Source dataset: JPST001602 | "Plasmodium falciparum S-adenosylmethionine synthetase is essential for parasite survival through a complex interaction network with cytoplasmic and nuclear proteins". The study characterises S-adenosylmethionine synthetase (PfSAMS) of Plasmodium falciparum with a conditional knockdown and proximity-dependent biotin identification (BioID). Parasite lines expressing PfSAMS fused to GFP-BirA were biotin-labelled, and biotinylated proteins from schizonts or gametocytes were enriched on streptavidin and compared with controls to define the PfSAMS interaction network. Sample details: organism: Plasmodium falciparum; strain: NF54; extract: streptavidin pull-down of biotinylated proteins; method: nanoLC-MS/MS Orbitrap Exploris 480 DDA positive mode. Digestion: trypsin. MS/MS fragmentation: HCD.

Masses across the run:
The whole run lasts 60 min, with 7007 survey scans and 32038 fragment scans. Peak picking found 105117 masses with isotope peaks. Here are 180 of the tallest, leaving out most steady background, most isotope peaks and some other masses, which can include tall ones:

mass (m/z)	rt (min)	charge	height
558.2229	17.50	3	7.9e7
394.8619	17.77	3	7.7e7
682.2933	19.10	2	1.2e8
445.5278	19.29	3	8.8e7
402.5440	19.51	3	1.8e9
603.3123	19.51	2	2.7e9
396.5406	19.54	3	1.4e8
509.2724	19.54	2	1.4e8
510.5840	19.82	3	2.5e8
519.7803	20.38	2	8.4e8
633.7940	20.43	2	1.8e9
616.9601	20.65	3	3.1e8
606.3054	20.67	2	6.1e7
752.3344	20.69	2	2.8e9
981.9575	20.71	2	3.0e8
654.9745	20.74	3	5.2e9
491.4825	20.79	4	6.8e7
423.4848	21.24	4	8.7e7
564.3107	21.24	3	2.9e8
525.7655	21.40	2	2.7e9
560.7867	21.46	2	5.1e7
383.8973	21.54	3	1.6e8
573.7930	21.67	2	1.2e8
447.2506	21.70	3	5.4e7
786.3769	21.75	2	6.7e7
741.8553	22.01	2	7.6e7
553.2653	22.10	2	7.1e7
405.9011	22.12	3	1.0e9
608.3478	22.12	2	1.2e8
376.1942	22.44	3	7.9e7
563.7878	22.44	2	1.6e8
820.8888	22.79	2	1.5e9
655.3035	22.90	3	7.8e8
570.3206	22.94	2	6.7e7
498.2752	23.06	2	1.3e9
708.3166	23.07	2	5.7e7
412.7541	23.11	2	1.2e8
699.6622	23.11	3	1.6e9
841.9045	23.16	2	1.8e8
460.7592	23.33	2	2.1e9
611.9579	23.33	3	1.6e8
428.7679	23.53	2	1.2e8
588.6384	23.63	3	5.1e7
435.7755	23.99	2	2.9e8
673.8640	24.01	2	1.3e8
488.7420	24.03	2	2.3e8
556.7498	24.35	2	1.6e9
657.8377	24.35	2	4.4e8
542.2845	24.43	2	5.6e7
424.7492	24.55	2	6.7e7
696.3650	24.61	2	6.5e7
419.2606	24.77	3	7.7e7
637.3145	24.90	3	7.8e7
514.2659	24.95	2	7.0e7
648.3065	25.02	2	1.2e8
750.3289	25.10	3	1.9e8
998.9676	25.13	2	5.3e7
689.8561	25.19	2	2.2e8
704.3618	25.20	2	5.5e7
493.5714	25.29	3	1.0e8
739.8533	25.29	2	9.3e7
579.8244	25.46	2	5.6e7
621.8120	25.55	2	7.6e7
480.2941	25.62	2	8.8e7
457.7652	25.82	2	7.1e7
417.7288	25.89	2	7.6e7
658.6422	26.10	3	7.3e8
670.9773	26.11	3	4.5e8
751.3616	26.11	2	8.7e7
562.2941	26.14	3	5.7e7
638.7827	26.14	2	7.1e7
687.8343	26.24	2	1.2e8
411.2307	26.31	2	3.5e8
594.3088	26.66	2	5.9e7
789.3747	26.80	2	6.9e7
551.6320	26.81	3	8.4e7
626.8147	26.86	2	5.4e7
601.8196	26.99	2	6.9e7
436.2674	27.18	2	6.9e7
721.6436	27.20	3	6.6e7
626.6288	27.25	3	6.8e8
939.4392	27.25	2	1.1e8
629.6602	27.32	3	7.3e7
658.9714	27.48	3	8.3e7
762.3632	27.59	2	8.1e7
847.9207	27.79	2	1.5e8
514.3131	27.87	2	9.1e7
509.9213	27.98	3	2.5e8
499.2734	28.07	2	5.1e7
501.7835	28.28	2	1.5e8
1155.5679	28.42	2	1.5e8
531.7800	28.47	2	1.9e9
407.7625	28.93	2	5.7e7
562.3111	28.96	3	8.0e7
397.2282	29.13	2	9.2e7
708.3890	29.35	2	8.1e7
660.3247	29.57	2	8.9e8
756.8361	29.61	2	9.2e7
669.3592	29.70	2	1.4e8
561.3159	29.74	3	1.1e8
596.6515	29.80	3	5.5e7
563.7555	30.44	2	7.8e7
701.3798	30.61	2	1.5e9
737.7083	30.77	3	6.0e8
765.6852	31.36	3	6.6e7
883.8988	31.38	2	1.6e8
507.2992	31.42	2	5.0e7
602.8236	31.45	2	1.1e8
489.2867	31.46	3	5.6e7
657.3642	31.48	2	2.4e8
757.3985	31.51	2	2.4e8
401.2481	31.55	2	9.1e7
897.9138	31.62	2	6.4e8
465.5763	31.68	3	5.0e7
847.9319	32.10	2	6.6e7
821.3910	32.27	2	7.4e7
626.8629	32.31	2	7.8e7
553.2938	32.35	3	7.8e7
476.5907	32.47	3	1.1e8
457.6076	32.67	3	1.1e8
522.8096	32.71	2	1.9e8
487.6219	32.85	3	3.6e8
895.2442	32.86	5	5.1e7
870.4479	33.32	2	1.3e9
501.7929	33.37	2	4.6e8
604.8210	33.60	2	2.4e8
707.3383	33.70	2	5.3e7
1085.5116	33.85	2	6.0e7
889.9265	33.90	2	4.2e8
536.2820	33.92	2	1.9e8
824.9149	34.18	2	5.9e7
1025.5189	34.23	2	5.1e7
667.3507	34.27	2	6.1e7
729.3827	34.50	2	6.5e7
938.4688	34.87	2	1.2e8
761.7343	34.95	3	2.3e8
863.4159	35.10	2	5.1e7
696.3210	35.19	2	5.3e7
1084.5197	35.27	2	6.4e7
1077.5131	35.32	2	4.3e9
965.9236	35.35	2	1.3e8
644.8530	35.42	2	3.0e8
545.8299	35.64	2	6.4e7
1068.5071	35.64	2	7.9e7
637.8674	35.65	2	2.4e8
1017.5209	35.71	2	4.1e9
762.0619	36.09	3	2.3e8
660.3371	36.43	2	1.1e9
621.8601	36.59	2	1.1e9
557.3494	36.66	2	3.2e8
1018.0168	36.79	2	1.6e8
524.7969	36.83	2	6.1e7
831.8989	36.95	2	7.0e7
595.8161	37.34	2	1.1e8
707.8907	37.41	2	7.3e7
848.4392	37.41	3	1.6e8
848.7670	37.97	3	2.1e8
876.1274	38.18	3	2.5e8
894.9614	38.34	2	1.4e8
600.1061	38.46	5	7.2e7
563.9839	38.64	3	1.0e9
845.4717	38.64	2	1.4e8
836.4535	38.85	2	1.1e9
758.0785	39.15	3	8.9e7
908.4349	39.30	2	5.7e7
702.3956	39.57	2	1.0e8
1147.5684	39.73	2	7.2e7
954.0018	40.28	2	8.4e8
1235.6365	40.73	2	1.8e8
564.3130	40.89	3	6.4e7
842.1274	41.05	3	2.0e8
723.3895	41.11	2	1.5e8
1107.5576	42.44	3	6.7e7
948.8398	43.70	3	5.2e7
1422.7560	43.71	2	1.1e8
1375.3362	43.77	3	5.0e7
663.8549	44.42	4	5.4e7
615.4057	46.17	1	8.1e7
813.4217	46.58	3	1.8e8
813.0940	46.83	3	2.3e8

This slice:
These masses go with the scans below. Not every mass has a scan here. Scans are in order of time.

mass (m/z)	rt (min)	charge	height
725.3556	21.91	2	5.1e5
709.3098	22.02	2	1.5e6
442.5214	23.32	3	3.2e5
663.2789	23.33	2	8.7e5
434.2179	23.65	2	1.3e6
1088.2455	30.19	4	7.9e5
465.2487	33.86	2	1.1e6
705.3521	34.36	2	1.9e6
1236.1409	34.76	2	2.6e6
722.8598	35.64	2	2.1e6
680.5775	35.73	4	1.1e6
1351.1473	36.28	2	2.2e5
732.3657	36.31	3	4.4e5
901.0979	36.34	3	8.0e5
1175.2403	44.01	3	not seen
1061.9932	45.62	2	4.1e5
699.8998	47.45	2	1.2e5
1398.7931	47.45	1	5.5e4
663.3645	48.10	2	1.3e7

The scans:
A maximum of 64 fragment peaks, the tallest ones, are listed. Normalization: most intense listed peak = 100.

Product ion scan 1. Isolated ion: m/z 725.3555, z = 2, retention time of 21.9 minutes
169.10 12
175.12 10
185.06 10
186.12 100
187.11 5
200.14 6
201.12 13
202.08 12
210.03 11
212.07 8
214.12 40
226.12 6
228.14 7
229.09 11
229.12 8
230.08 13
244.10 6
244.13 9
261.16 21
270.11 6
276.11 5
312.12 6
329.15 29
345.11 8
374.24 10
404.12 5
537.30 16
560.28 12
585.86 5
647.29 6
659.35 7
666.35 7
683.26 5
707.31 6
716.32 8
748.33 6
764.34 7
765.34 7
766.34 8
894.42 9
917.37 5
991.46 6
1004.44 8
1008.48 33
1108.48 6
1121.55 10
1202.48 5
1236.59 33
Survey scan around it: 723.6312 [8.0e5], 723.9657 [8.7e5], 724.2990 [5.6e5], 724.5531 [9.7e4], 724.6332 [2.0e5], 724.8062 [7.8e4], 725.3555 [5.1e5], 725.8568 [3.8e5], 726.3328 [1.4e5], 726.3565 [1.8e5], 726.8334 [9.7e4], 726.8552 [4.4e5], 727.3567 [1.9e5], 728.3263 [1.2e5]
Candidate sequences:
  NVDINNNEYLNK	near certain, 99%
Explained peaks: {"186.12": "a2", "200.14": "IN-CO internal", "201.12": "DI-CO internal", "214.12": "b2", "228.14": "IN internal", "229.09": "NN internal", "229.12": "DI internal", "244.13": "y2-NH3", "261.16": "y2", "312.12": "b3-NH3", "329.15": "b3", "374.24": "y3", "537.30": "y4", "666.35": "y5", "766.34": "b7-H2O", "894.42": "y7", "991.46": "y8-NH3", "1008.48": "y8", "1121.55": "y9", "1236.59": "y10"}

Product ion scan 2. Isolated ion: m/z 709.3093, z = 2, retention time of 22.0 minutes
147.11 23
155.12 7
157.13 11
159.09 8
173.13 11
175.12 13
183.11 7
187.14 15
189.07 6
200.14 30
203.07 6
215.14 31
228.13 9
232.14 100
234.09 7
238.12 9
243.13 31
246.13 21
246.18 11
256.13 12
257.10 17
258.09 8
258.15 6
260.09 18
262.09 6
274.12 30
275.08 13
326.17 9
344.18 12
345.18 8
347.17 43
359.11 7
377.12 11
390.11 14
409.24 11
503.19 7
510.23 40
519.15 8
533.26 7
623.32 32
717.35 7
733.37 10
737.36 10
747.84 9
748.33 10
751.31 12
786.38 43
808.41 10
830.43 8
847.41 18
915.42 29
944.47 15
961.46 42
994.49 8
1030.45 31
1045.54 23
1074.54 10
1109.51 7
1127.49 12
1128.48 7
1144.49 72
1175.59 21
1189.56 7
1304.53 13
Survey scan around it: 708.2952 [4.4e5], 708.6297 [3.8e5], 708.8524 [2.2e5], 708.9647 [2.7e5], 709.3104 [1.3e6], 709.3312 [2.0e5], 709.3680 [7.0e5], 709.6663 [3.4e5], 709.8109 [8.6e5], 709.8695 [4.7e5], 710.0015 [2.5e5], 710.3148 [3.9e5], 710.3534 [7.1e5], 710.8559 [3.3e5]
Candidate sequences:
  LC[Carbamidomethyl]NDEYLYN[Deamidated]GR	near certain, 99%
Explained peaks: {"175.12": "y1", "232.14": "y2", "246.13": "a2", "274.12": "b2", "275.08": "C[Carbamidomethyl]N internal", "347.17": "y3", "390.11": "C[Carbamidomethyl]ND internal", "503.19": "b4", "510.23": "y4", "519.15": "C[Carbamidomethyl]NDE internal", "623.32": "y5", "786.38": "y6", "915.42": "y7", "1030.45": "y8", "1144.49": "y9", "1304.53": "y10"}

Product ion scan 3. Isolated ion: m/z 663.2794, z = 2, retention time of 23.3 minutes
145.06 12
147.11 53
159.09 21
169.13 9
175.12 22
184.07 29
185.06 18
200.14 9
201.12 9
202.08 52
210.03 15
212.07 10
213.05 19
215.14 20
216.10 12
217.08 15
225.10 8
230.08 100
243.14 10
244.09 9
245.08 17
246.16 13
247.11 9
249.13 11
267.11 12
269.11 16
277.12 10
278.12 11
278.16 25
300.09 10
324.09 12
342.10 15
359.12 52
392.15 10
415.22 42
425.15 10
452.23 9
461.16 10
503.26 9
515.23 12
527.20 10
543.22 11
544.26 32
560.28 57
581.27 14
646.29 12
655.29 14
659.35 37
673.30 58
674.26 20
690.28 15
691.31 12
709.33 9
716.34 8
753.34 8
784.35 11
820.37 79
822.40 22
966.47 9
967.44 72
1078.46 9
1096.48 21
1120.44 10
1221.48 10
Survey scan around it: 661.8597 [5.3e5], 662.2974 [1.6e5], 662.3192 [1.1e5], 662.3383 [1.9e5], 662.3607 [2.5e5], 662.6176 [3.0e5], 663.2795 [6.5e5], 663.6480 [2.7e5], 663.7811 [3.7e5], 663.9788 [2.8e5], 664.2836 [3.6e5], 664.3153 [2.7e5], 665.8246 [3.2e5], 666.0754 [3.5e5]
Candidate sequences:
  NDEFFEEHMK	near certain, 99%
Explained peaks: {"147.11": "y1", "202.08": "a2", "212.07": "b2-H2O", "213.05": "b2-NH3", "217.08": "DE-CO internal", "230.08": "b2", "245.08": "DE internal", "249.13": "EF-CO internal", "267.11": "EH internal", "269.11": "HM internal", "277.12": "EF internal", "278.16": "y2", "342.10": "b3-NH3", "359.12": "b3", "392.15": "DEF internal", "415.22": "y3", "527.20": "EEHM internal", "543.22": "FEEH internal", "544.26": "y4", "655.29": "y5-H2O", "673.30": "y5", "820.37": "y6", "967.44": "y7", "1078.46": "y8-H2O", "1096.48": "y8"}

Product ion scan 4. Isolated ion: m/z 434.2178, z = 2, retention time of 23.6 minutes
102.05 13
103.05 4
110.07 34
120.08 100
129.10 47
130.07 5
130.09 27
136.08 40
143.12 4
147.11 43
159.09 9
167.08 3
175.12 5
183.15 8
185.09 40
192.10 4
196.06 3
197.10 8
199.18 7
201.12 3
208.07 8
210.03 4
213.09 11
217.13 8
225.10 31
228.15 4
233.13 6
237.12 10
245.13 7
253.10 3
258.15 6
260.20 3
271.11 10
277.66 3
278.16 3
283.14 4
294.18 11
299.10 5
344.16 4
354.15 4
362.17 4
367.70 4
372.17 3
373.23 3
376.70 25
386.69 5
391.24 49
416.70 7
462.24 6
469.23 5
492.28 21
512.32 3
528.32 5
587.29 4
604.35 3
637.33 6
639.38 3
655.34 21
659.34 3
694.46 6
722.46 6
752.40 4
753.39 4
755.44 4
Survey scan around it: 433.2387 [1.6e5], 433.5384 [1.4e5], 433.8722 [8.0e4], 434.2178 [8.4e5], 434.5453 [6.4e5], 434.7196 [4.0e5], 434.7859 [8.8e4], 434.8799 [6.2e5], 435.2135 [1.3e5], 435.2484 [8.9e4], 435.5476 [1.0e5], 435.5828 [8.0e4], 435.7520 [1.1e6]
Candidate sequences:
  DPYTPFK	near certain, 99%
Explained peaks: {"120.08": "imm. F", "129.10": "y1-H2O", "130.09": "y1-NH3", "136.08": "imm. Y", "147.11": "y1", "185.09": "a2", "213.09": "b2", "217.13": "PF-CO internal", "245.13": "PF internal", "294.18": "y2", "344.16": "PYT-H2O internal", "362.17": "PYT internal", "367.70": "y6-H2O^2+", "373.23": "y3-H2O", "376.70": "y6^2+", "391.24": "y3", "492.28": "y4", "637.33": "y5-H2O", "655.34": "y5", "752.40": "y6"}

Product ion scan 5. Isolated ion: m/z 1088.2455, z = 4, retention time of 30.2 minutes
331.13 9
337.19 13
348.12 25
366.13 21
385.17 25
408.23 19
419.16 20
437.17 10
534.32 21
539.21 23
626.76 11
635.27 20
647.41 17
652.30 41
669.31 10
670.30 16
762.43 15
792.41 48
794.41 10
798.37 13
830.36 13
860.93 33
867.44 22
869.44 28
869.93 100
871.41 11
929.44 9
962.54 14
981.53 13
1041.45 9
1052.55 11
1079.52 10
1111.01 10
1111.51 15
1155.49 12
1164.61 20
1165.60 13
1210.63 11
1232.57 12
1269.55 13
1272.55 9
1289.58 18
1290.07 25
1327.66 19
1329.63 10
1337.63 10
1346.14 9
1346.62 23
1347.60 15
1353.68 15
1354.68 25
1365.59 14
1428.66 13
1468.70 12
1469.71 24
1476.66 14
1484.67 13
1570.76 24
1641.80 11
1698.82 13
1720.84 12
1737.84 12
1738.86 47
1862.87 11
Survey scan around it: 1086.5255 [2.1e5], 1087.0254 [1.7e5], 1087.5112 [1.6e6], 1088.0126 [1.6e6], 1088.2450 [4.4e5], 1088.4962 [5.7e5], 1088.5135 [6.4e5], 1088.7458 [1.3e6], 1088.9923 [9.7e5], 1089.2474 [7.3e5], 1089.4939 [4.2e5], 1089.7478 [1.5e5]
Candidate sequences:
  EPSENIQNENNINYLNNETEEYNEQYSDSIDIHLHK	very likely, 90%
Explained peaks: {"331.13": "SEN internal", "348.12": "YSD-H2O internal", "366.13": "YSD internal", "534.32": "y4", "539.21": "b5-H2O", "647.41": "y5", "652.30": "b6-H2O", "670.30": "b6", "762.43": "y6", "798.37": "b7", "962.54": "y8", "1041.45": "b9", "1111.01": "y18^2+", "1111.51": "y18^2+ 13C", "1155.49": "b10", "1164.61": "y10", "1232.57": "y20^2+", "1269.55": "b11", "1289.58": "y21^2+", "1327.66": "y11", "1346.14": "y22^2+", "1365.59": "b12-NH3", "1484.67": "y24^2+", "1698.82": "y14"}

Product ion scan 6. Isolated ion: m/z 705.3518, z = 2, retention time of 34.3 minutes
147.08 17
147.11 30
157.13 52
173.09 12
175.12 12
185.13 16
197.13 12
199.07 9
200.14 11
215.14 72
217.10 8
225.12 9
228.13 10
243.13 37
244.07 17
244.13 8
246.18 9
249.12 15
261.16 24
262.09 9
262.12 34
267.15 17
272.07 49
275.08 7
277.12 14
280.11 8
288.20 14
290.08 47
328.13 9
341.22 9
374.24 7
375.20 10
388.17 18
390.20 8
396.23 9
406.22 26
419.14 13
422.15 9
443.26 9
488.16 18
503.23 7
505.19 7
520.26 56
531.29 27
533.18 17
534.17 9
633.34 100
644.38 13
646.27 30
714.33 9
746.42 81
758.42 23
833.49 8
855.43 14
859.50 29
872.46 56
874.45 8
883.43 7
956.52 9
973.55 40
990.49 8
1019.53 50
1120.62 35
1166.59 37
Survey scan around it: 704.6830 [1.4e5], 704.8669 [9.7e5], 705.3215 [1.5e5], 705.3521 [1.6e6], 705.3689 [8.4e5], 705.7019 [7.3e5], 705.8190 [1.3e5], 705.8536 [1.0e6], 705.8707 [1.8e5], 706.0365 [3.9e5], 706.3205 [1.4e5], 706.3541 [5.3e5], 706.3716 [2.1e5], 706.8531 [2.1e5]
Candidate sequences:
  EC[Carbamidomethyl]FNLILNC[Carbamidomethyl]VK	near certain, 99%
Explained peaks: {"147.11": "y1", "200.14": "NL-CO internal", "228.13": "NL internal", "246.18": "y2", "262.09": "a2", "262.12": "FN internal", "272.07": "b2-H2O", "275.08": "NC[Carbamidomethyl] internal", "290.08": "b2", "341.22": "NLI internal", "375.20": "FNL internal", "388.17": "LNC[Carbamidomethyl] internal", "406.22": "y3", "419.14": "b3-H2O", "422.15": "C[Carbamidomethyl]FN internal", "503.23": "y4-NH3", "520.26": "y4", "533.18": "b4-H2O", "633.34": "y5", "646.27": "b5-H2O", "746.42": "y6", "859.50": "y7", "956.52": "y8-NH3", "973.55": "y8", "1120.62": "y9"}
Probable co-eluting peptide: EIFFNNINELR/2 at m/z 704.87, with y1 175.12, b2 243.13, y2 288.20, b3 390.20, y4 531.29, y6 758.42, y7 872.46, y8 1019.53, y9 1166.59

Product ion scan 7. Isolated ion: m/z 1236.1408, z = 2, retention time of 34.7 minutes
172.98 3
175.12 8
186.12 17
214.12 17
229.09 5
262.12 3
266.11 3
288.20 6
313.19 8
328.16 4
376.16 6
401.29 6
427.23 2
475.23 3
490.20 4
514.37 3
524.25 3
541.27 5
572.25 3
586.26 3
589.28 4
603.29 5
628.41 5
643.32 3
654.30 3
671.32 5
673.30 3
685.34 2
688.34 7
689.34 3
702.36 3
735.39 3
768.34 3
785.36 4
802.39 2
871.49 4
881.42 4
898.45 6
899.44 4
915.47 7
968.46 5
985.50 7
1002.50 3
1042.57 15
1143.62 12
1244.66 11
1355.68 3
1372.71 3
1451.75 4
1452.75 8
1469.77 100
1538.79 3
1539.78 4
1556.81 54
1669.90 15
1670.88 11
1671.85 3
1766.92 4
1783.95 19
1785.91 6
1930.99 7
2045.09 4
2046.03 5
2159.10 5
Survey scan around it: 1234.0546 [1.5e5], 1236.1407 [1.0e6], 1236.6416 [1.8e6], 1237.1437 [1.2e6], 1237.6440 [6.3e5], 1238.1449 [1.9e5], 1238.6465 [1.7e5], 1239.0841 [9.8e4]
Candidate sequences:
  NVVNNFNLSPQTTGNNENLLLR	near certain, 99%
Explained peaks: {"175.12": "y1", "186.12": "a2", "214.12": "b2", "229.09": "NN internal", "262.12": "NF internal", "288.20": "y2", "313.19": "b3", "328.16": "VNN internal", "376.16": "NNF internal", "401.29": "y3", "427.23": "b4", "475.23": "VNNF internal", "490.20": "NNFN internal", "514.37": "y4", "524.25": "b5-NH3", "541.27": "b5", "628.41": "y5", "671.32": "b6-NH3", "688.34": "b6", "735.39": "y13^2+", "785.36": "b7-NH3", "802.39": "b7", "871.49": "y7", "898.45": "b8-NH3", "915.47": "b8", "1002.50": "b9", "1042.57": "y9", "1143.62": "y10", "1244.66": "y11", "1355.68": "y12-NH3", "1372.71": "y12", "1451.75": "y13-H2O", "1452.75": "y13-NH3", "1469.77": "y13", "1538.79": "y14-H2O", "1539.78": "y14-NH3", "1556.81": "y14", "1669.90": "y15", "1766.92": "y16-NH3", "1783.95": "y16", "1930.99": "y17", "2159.10": "y19"}

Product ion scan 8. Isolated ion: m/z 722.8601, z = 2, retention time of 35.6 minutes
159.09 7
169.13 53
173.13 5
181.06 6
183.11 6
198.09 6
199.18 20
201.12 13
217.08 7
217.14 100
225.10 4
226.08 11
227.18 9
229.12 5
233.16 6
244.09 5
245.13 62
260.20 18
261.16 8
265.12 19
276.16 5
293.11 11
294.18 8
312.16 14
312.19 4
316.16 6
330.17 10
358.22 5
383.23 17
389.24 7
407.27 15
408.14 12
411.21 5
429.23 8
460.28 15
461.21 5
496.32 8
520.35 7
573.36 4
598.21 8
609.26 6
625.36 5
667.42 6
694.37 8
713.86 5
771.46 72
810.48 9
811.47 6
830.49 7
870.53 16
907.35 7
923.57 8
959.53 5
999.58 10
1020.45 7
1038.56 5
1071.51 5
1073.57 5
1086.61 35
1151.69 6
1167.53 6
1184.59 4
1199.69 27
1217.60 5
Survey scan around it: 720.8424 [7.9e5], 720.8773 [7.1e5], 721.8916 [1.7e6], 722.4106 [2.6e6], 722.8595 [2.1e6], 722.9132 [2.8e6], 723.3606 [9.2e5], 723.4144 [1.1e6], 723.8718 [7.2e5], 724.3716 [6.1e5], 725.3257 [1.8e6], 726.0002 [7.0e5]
Candidate sequences:
  QNENEYFLFIK	very likely, 90%
Explained peaks: {"225.10": "b2-H2O", "226.08": "b2-NH3", "260.20": "y2", "407.27": "y3", "520.35": "y4", "598.21": "b5-NH3", "667.42": "y5", "713.86": "precursor-H2O^2+", "830.49": "y6", "907.35": "b7-H2O", "959.53": "y7", "1020.45": "b8-H2O", "1073.57": "y8", "1184.59": "y9-H2O"}

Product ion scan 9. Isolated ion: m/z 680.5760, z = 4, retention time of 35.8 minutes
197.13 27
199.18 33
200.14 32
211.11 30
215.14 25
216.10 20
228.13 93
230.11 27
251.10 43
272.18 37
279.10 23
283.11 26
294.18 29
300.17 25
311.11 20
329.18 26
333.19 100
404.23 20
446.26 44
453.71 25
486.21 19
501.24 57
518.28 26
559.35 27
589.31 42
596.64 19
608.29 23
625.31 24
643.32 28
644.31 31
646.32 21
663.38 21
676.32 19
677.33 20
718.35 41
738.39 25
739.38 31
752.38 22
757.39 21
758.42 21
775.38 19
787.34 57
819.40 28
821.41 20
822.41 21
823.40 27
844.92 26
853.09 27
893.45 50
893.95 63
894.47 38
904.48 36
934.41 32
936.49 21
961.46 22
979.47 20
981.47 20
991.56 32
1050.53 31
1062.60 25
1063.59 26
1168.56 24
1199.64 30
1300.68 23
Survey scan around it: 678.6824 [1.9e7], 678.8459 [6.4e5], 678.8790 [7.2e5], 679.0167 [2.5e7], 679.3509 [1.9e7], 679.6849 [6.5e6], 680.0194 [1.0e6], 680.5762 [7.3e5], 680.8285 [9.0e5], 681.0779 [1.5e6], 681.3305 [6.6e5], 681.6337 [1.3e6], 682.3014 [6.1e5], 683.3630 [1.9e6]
Candidate sequences:
  YDSVHGQFPC[Carbamidomethyl]EVTHADGFLLIGEK	very likely, 90%
Explained peaks: {"251.10": "a2", "279.10": "b2", "446.26": "y4", "559.35": "y5", "676.32": "precursor-NH3^4+", "752.38": "y20^3+", "787.34": "b7", "844.92": "y15^2+", "893.45": "y16^2+", "893.95": "y16^2+ 13C", "934.41": "b8", "991.56": "y9", "1050.53": "y19-H2O^2+", "1062.60": "y10", "1063.59": "y10 13C", "1168.56": "y21-H2O^2+", "1199.64": "y11", "1300.68": "y12"}

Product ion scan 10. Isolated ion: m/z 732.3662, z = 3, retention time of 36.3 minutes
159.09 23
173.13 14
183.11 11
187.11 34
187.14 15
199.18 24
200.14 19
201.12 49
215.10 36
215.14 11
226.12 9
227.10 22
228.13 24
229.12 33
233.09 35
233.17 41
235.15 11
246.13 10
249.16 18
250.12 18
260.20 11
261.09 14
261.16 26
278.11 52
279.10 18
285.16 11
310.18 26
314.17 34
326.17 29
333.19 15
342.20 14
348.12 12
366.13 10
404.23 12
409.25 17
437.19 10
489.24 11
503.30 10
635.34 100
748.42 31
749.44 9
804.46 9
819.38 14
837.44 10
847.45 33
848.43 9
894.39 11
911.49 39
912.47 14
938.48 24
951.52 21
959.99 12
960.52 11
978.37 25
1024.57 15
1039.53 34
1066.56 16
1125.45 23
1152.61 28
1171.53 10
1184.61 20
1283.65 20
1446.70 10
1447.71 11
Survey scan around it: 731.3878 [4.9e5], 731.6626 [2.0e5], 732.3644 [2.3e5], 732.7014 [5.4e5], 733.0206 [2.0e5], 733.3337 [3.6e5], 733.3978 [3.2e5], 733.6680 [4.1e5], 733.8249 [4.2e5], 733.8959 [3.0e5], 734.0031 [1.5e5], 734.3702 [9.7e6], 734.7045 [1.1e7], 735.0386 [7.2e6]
Candidate sequences:
  YNLDDKYVC[Carbamidomethyl]LYLPEVYK	near certain, 99%
Explained peaks: {"250.12": "a2", "261.09": "b2-NH3", "278.11": "b2", "310.18": "y2", "326.17": "PEV internal", "409.25": "y3", "437.19": "C[Carbamidomethyl]LY internal", "489.24": "PEVY internal", "635.34": "y5", "748.42": "y6", "894.39": "b7-H2O", "911.49": "y7", "1024.57": "y8", "1171.53": "b9", "1184.61": "y9", "1283.65": "y10"}

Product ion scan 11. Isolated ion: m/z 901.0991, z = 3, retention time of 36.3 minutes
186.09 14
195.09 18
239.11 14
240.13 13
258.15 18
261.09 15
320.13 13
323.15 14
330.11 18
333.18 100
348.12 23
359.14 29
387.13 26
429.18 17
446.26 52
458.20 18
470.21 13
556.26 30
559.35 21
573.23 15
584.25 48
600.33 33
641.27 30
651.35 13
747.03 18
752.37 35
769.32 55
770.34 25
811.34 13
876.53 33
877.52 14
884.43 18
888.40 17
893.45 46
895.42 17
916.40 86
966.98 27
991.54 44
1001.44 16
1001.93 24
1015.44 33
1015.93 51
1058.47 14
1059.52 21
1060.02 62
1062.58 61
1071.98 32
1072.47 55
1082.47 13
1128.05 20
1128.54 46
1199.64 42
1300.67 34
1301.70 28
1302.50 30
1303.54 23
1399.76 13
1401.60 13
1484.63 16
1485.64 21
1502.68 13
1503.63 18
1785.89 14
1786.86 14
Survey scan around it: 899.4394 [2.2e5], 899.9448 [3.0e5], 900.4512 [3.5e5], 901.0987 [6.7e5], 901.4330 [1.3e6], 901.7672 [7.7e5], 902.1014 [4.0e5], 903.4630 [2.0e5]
Compared with scan 9, this peptide measures about 18.00 Da lighter. Shared peaks include scan 9's y4, y5, y9, y10, y11 and y16^2+. Moved by the same mass: that scan's b8 to 916.40.
Candidate sequences:
  YD[Dehydrated]SVHGQFPC[Carbamidomethyl]EVTHADGFLLIGEK	very likely, 85%
  other	long shot, 15%
Explained peaks: {"186.09": "GQ internal", "195.09": "HG internal", "239.11": "TH internal", "258.15": "y2-H2O", "261.09": "b2", "320.13": "a3", "323.15": "HGQ internal", "330.11": "b3-H2O", "333.18": "y3", "348.12": "b3", "387.13": "PC[Carbamidomethyl]E internal", "429.18": "b4-H2O", "446.26": "y4", "470.21": "HGQF internal", "556.26": "a5", "559.35": "y5", "584.25": "b5", "600.33": "y11^2+", "641.27": "b6", "769.32": "b7", "811.34": "b14-H2O^2+", "876.53": "y8", "884.43": "y16-H2O^2+", "888.40": "a8", "893.45": "y16^2+", "895.42": "precursor-NH3^3+", "916.40": "b8", "966.98": "y17^2+", "991.54": "y9", "1015.44": "b18^2+", "1015.93": "b18^2+ 13C", "1059.52": "y19^2+", "1062.58": "y10", "1071.98": "b19^2+", "1072.47": "b19^2+ 13C", "1128.05": "y20^2+", "1128.54": "y20^2+ 13C", "1199.64": "y11", "1399.76": "y13", "1401.60": "b12", "1484.63": "b13-H2O", "1485.64": "b13-NH3", "1785.89": "y16"}

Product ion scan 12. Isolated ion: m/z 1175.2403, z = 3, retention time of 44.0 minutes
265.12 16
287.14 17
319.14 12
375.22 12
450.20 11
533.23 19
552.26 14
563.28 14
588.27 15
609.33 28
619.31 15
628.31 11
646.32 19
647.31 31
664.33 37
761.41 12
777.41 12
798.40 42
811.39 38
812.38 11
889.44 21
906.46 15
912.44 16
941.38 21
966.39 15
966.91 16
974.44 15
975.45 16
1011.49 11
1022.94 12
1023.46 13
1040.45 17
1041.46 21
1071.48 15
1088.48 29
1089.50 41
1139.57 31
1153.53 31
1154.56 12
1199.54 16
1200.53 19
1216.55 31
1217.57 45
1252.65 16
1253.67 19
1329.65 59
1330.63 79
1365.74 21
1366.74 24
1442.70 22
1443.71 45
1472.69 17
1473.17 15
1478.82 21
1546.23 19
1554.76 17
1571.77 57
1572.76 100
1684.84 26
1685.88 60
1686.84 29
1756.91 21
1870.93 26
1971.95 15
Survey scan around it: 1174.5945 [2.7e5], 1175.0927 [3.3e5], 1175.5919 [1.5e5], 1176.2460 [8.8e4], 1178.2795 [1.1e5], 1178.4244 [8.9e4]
Candidate sequences:
  LMEEDHWVLTC[Carbamidomethyl]DSSNNIILLNLNPIYYDK with an M+1 precursor	very likely, 90%
Explained peaks: {"588.27": "y4", "798.40": "y6", "912.44": "y7", "941.38": "b7", "966.39": "b16^2+", "1022.94": "b17^2+", "1040.45": "b8", "1139.57": "y9", "1153.53": "b9", "1252.65": "y10", "1365.74": "y11", "1366.74": "y11 13C", "1478.82": "y12"}

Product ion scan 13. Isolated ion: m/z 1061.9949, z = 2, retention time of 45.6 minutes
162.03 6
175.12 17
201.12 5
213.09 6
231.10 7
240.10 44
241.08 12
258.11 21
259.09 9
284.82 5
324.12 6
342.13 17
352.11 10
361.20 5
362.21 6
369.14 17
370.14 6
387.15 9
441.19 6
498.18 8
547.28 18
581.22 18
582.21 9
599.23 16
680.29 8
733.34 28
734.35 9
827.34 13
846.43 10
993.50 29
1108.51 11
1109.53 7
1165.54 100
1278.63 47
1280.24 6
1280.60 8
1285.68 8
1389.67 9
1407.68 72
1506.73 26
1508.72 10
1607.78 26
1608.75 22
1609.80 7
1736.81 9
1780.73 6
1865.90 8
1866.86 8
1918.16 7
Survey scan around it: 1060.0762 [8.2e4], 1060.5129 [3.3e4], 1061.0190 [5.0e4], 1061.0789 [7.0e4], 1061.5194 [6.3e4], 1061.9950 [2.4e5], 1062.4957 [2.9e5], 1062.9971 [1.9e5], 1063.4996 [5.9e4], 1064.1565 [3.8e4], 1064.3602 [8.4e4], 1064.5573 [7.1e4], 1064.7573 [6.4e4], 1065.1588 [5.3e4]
Candidate sequences:
  EQEETVEIGDFLGEWWR	near certain, 99%
Explained peaks: {"175.12": "y1", "201.12": "TV internal", "213.09": "ET-H2O internal", "231.10": "ET internal", "240.10": "b2-H2O", "241.08": "b2-NH3", "258.11": "b2", "259.09": "EE internal", "361.20": "y2", "369.14": "b3-H2O", "387.15": "b3", "498.18": "b4-H2O", "547.28": "y3", "599.23": "b5-H2O", "733.34": "y5", "827.34": "b7-H2O", "846.43": "y6", "993.50": "y7", "1108.51": "y8", "1165.54": "y9", "1278.63": "y10", "1389.67": "y11-H2O", "1407.68": "y11", "1506.73": "y12", "1607.78": "y13", "1736.81": "y14", "1865.90": "y15"}

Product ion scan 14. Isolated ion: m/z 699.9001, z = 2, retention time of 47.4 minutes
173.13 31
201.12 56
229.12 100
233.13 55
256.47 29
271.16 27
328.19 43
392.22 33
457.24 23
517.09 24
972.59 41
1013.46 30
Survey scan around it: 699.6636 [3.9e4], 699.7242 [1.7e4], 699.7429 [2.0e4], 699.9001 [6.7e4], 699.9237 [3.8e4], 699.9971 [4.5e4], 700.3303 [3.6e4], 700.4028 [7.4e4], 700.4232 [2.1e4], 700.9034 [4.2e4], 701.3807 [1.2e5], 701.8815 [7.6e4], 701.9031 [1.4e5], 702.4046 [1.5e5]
Candidate sequences:
  EVVELPILNPYL	very likely, 85%
  other	long shot, 15%
Explained peaks: {"201.12": "a2", "229.12": "b2", "328.19": "b3", "392.22": "y3", "457.24": "b4"}

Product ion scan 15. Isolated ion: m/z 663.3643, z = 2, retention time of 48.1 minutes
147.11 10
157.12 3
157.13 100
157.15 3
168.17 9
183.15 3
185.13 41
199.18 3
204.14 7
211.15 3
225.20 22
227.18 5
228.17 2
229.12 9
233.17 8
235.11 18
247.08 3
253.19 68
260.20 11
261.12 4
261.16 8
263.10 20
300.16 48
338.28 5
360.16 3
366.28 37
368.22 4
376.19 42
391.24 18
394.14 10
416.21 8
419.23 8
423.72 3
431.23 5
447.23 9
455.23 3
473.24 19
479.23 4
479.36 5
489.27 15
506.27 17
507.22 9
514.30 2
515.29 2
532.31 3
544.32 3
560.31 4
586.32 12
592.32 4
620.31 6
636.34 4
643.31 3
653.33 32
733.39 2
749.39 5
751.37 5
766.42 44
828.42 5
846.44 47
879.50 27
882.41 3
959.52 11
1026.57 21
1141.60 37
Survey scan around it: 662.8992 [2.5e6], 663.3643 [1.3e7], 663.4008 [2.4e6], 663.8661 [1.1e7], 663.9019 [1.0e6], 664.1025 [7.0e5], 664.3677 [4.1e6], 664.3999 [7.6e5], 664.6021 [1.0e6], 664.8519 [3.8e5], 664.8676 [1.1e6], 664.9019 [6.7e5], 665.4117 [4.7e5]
Candidate sequences:
  ALDFLLFDMLK	near certain, 99%
Explained peaks: {"147.11": "y1", "157.13": "a2", "185.13": "b2", "199.18": "LL-CO internal", "227.18": "LL internal", "229.12": "LD internal", "233.17": "FL-CO internal", "235.11": "DF-CO internal", "247.08": "DM internal", "260.20": "y2", "261.16": "FL internal", "263.10": "DF internal", "300.16": "b3", "360.16": "DML internal", "376.19": "LDF internal", "391.24": "y3", "394.14": "FDM internal", "419.23": "a4", "447.23": "b4", "489.27": "LDFL internal", "506.27": "y4", "532.31": "a5", "560.31": "b5", "653.33": "y5", "749.39": "y6-NH3", "766.42": "y6", "879.50": "y7", "1026.57": "y8", "1141.60": "y9"}

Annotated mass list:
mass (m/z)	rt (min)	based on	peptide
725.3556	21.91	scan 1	NVDINNNEYLNK
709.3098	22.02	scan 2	LC[Carbamidomethyl]NDEYLYN[Deamidated]GR
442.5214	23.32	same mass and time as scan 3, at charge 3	NDEFFEEHMK
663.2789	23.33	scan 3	NDEFFEEHMK
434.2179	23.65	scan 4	DPYTPFK
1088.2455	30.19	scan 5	EPSENIQNENNINYLNNETEEYNEQYSDSIDIHLHK
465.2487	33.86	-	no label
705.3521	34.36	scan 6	EC[Carbamidomethyl]FNLILNC[Carbamidomethyl]VK
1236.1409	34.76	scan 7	NVVNNFNLSPQTTGNNENLLLR
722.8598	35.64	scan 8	QNENEYFLFIK
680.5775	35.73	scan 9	YDSVHGQFPC[Carbamidomethyl]EVTHADGFLLIGEK
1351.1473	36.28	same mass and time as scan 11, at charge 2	YD[Dehydrated]SVHGQFPC[Carbamidomethyl]EVTHADGFLLIGEK
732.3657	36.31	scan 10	YNLDDKYVC[Carbamidomethyl]LYLPEVYK
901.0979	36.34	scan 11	YD[Dehydrated]SVHGQFPC[Carbamidomethyl]EVTHADGFLLIGEK
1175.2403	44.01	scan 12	LMEEDHWVLTC[Carbamidomethyl]DSSNNIILLNLNPIYYDK with an M+1 precursor
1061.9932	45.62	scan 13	EQEETVEIGDFLGEWWR
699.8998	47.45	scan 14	EVVELPILNPYL
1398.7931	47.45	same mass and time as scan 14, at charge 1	EVVELPILNPYL
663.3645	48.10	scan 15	ALDFLLFDMLK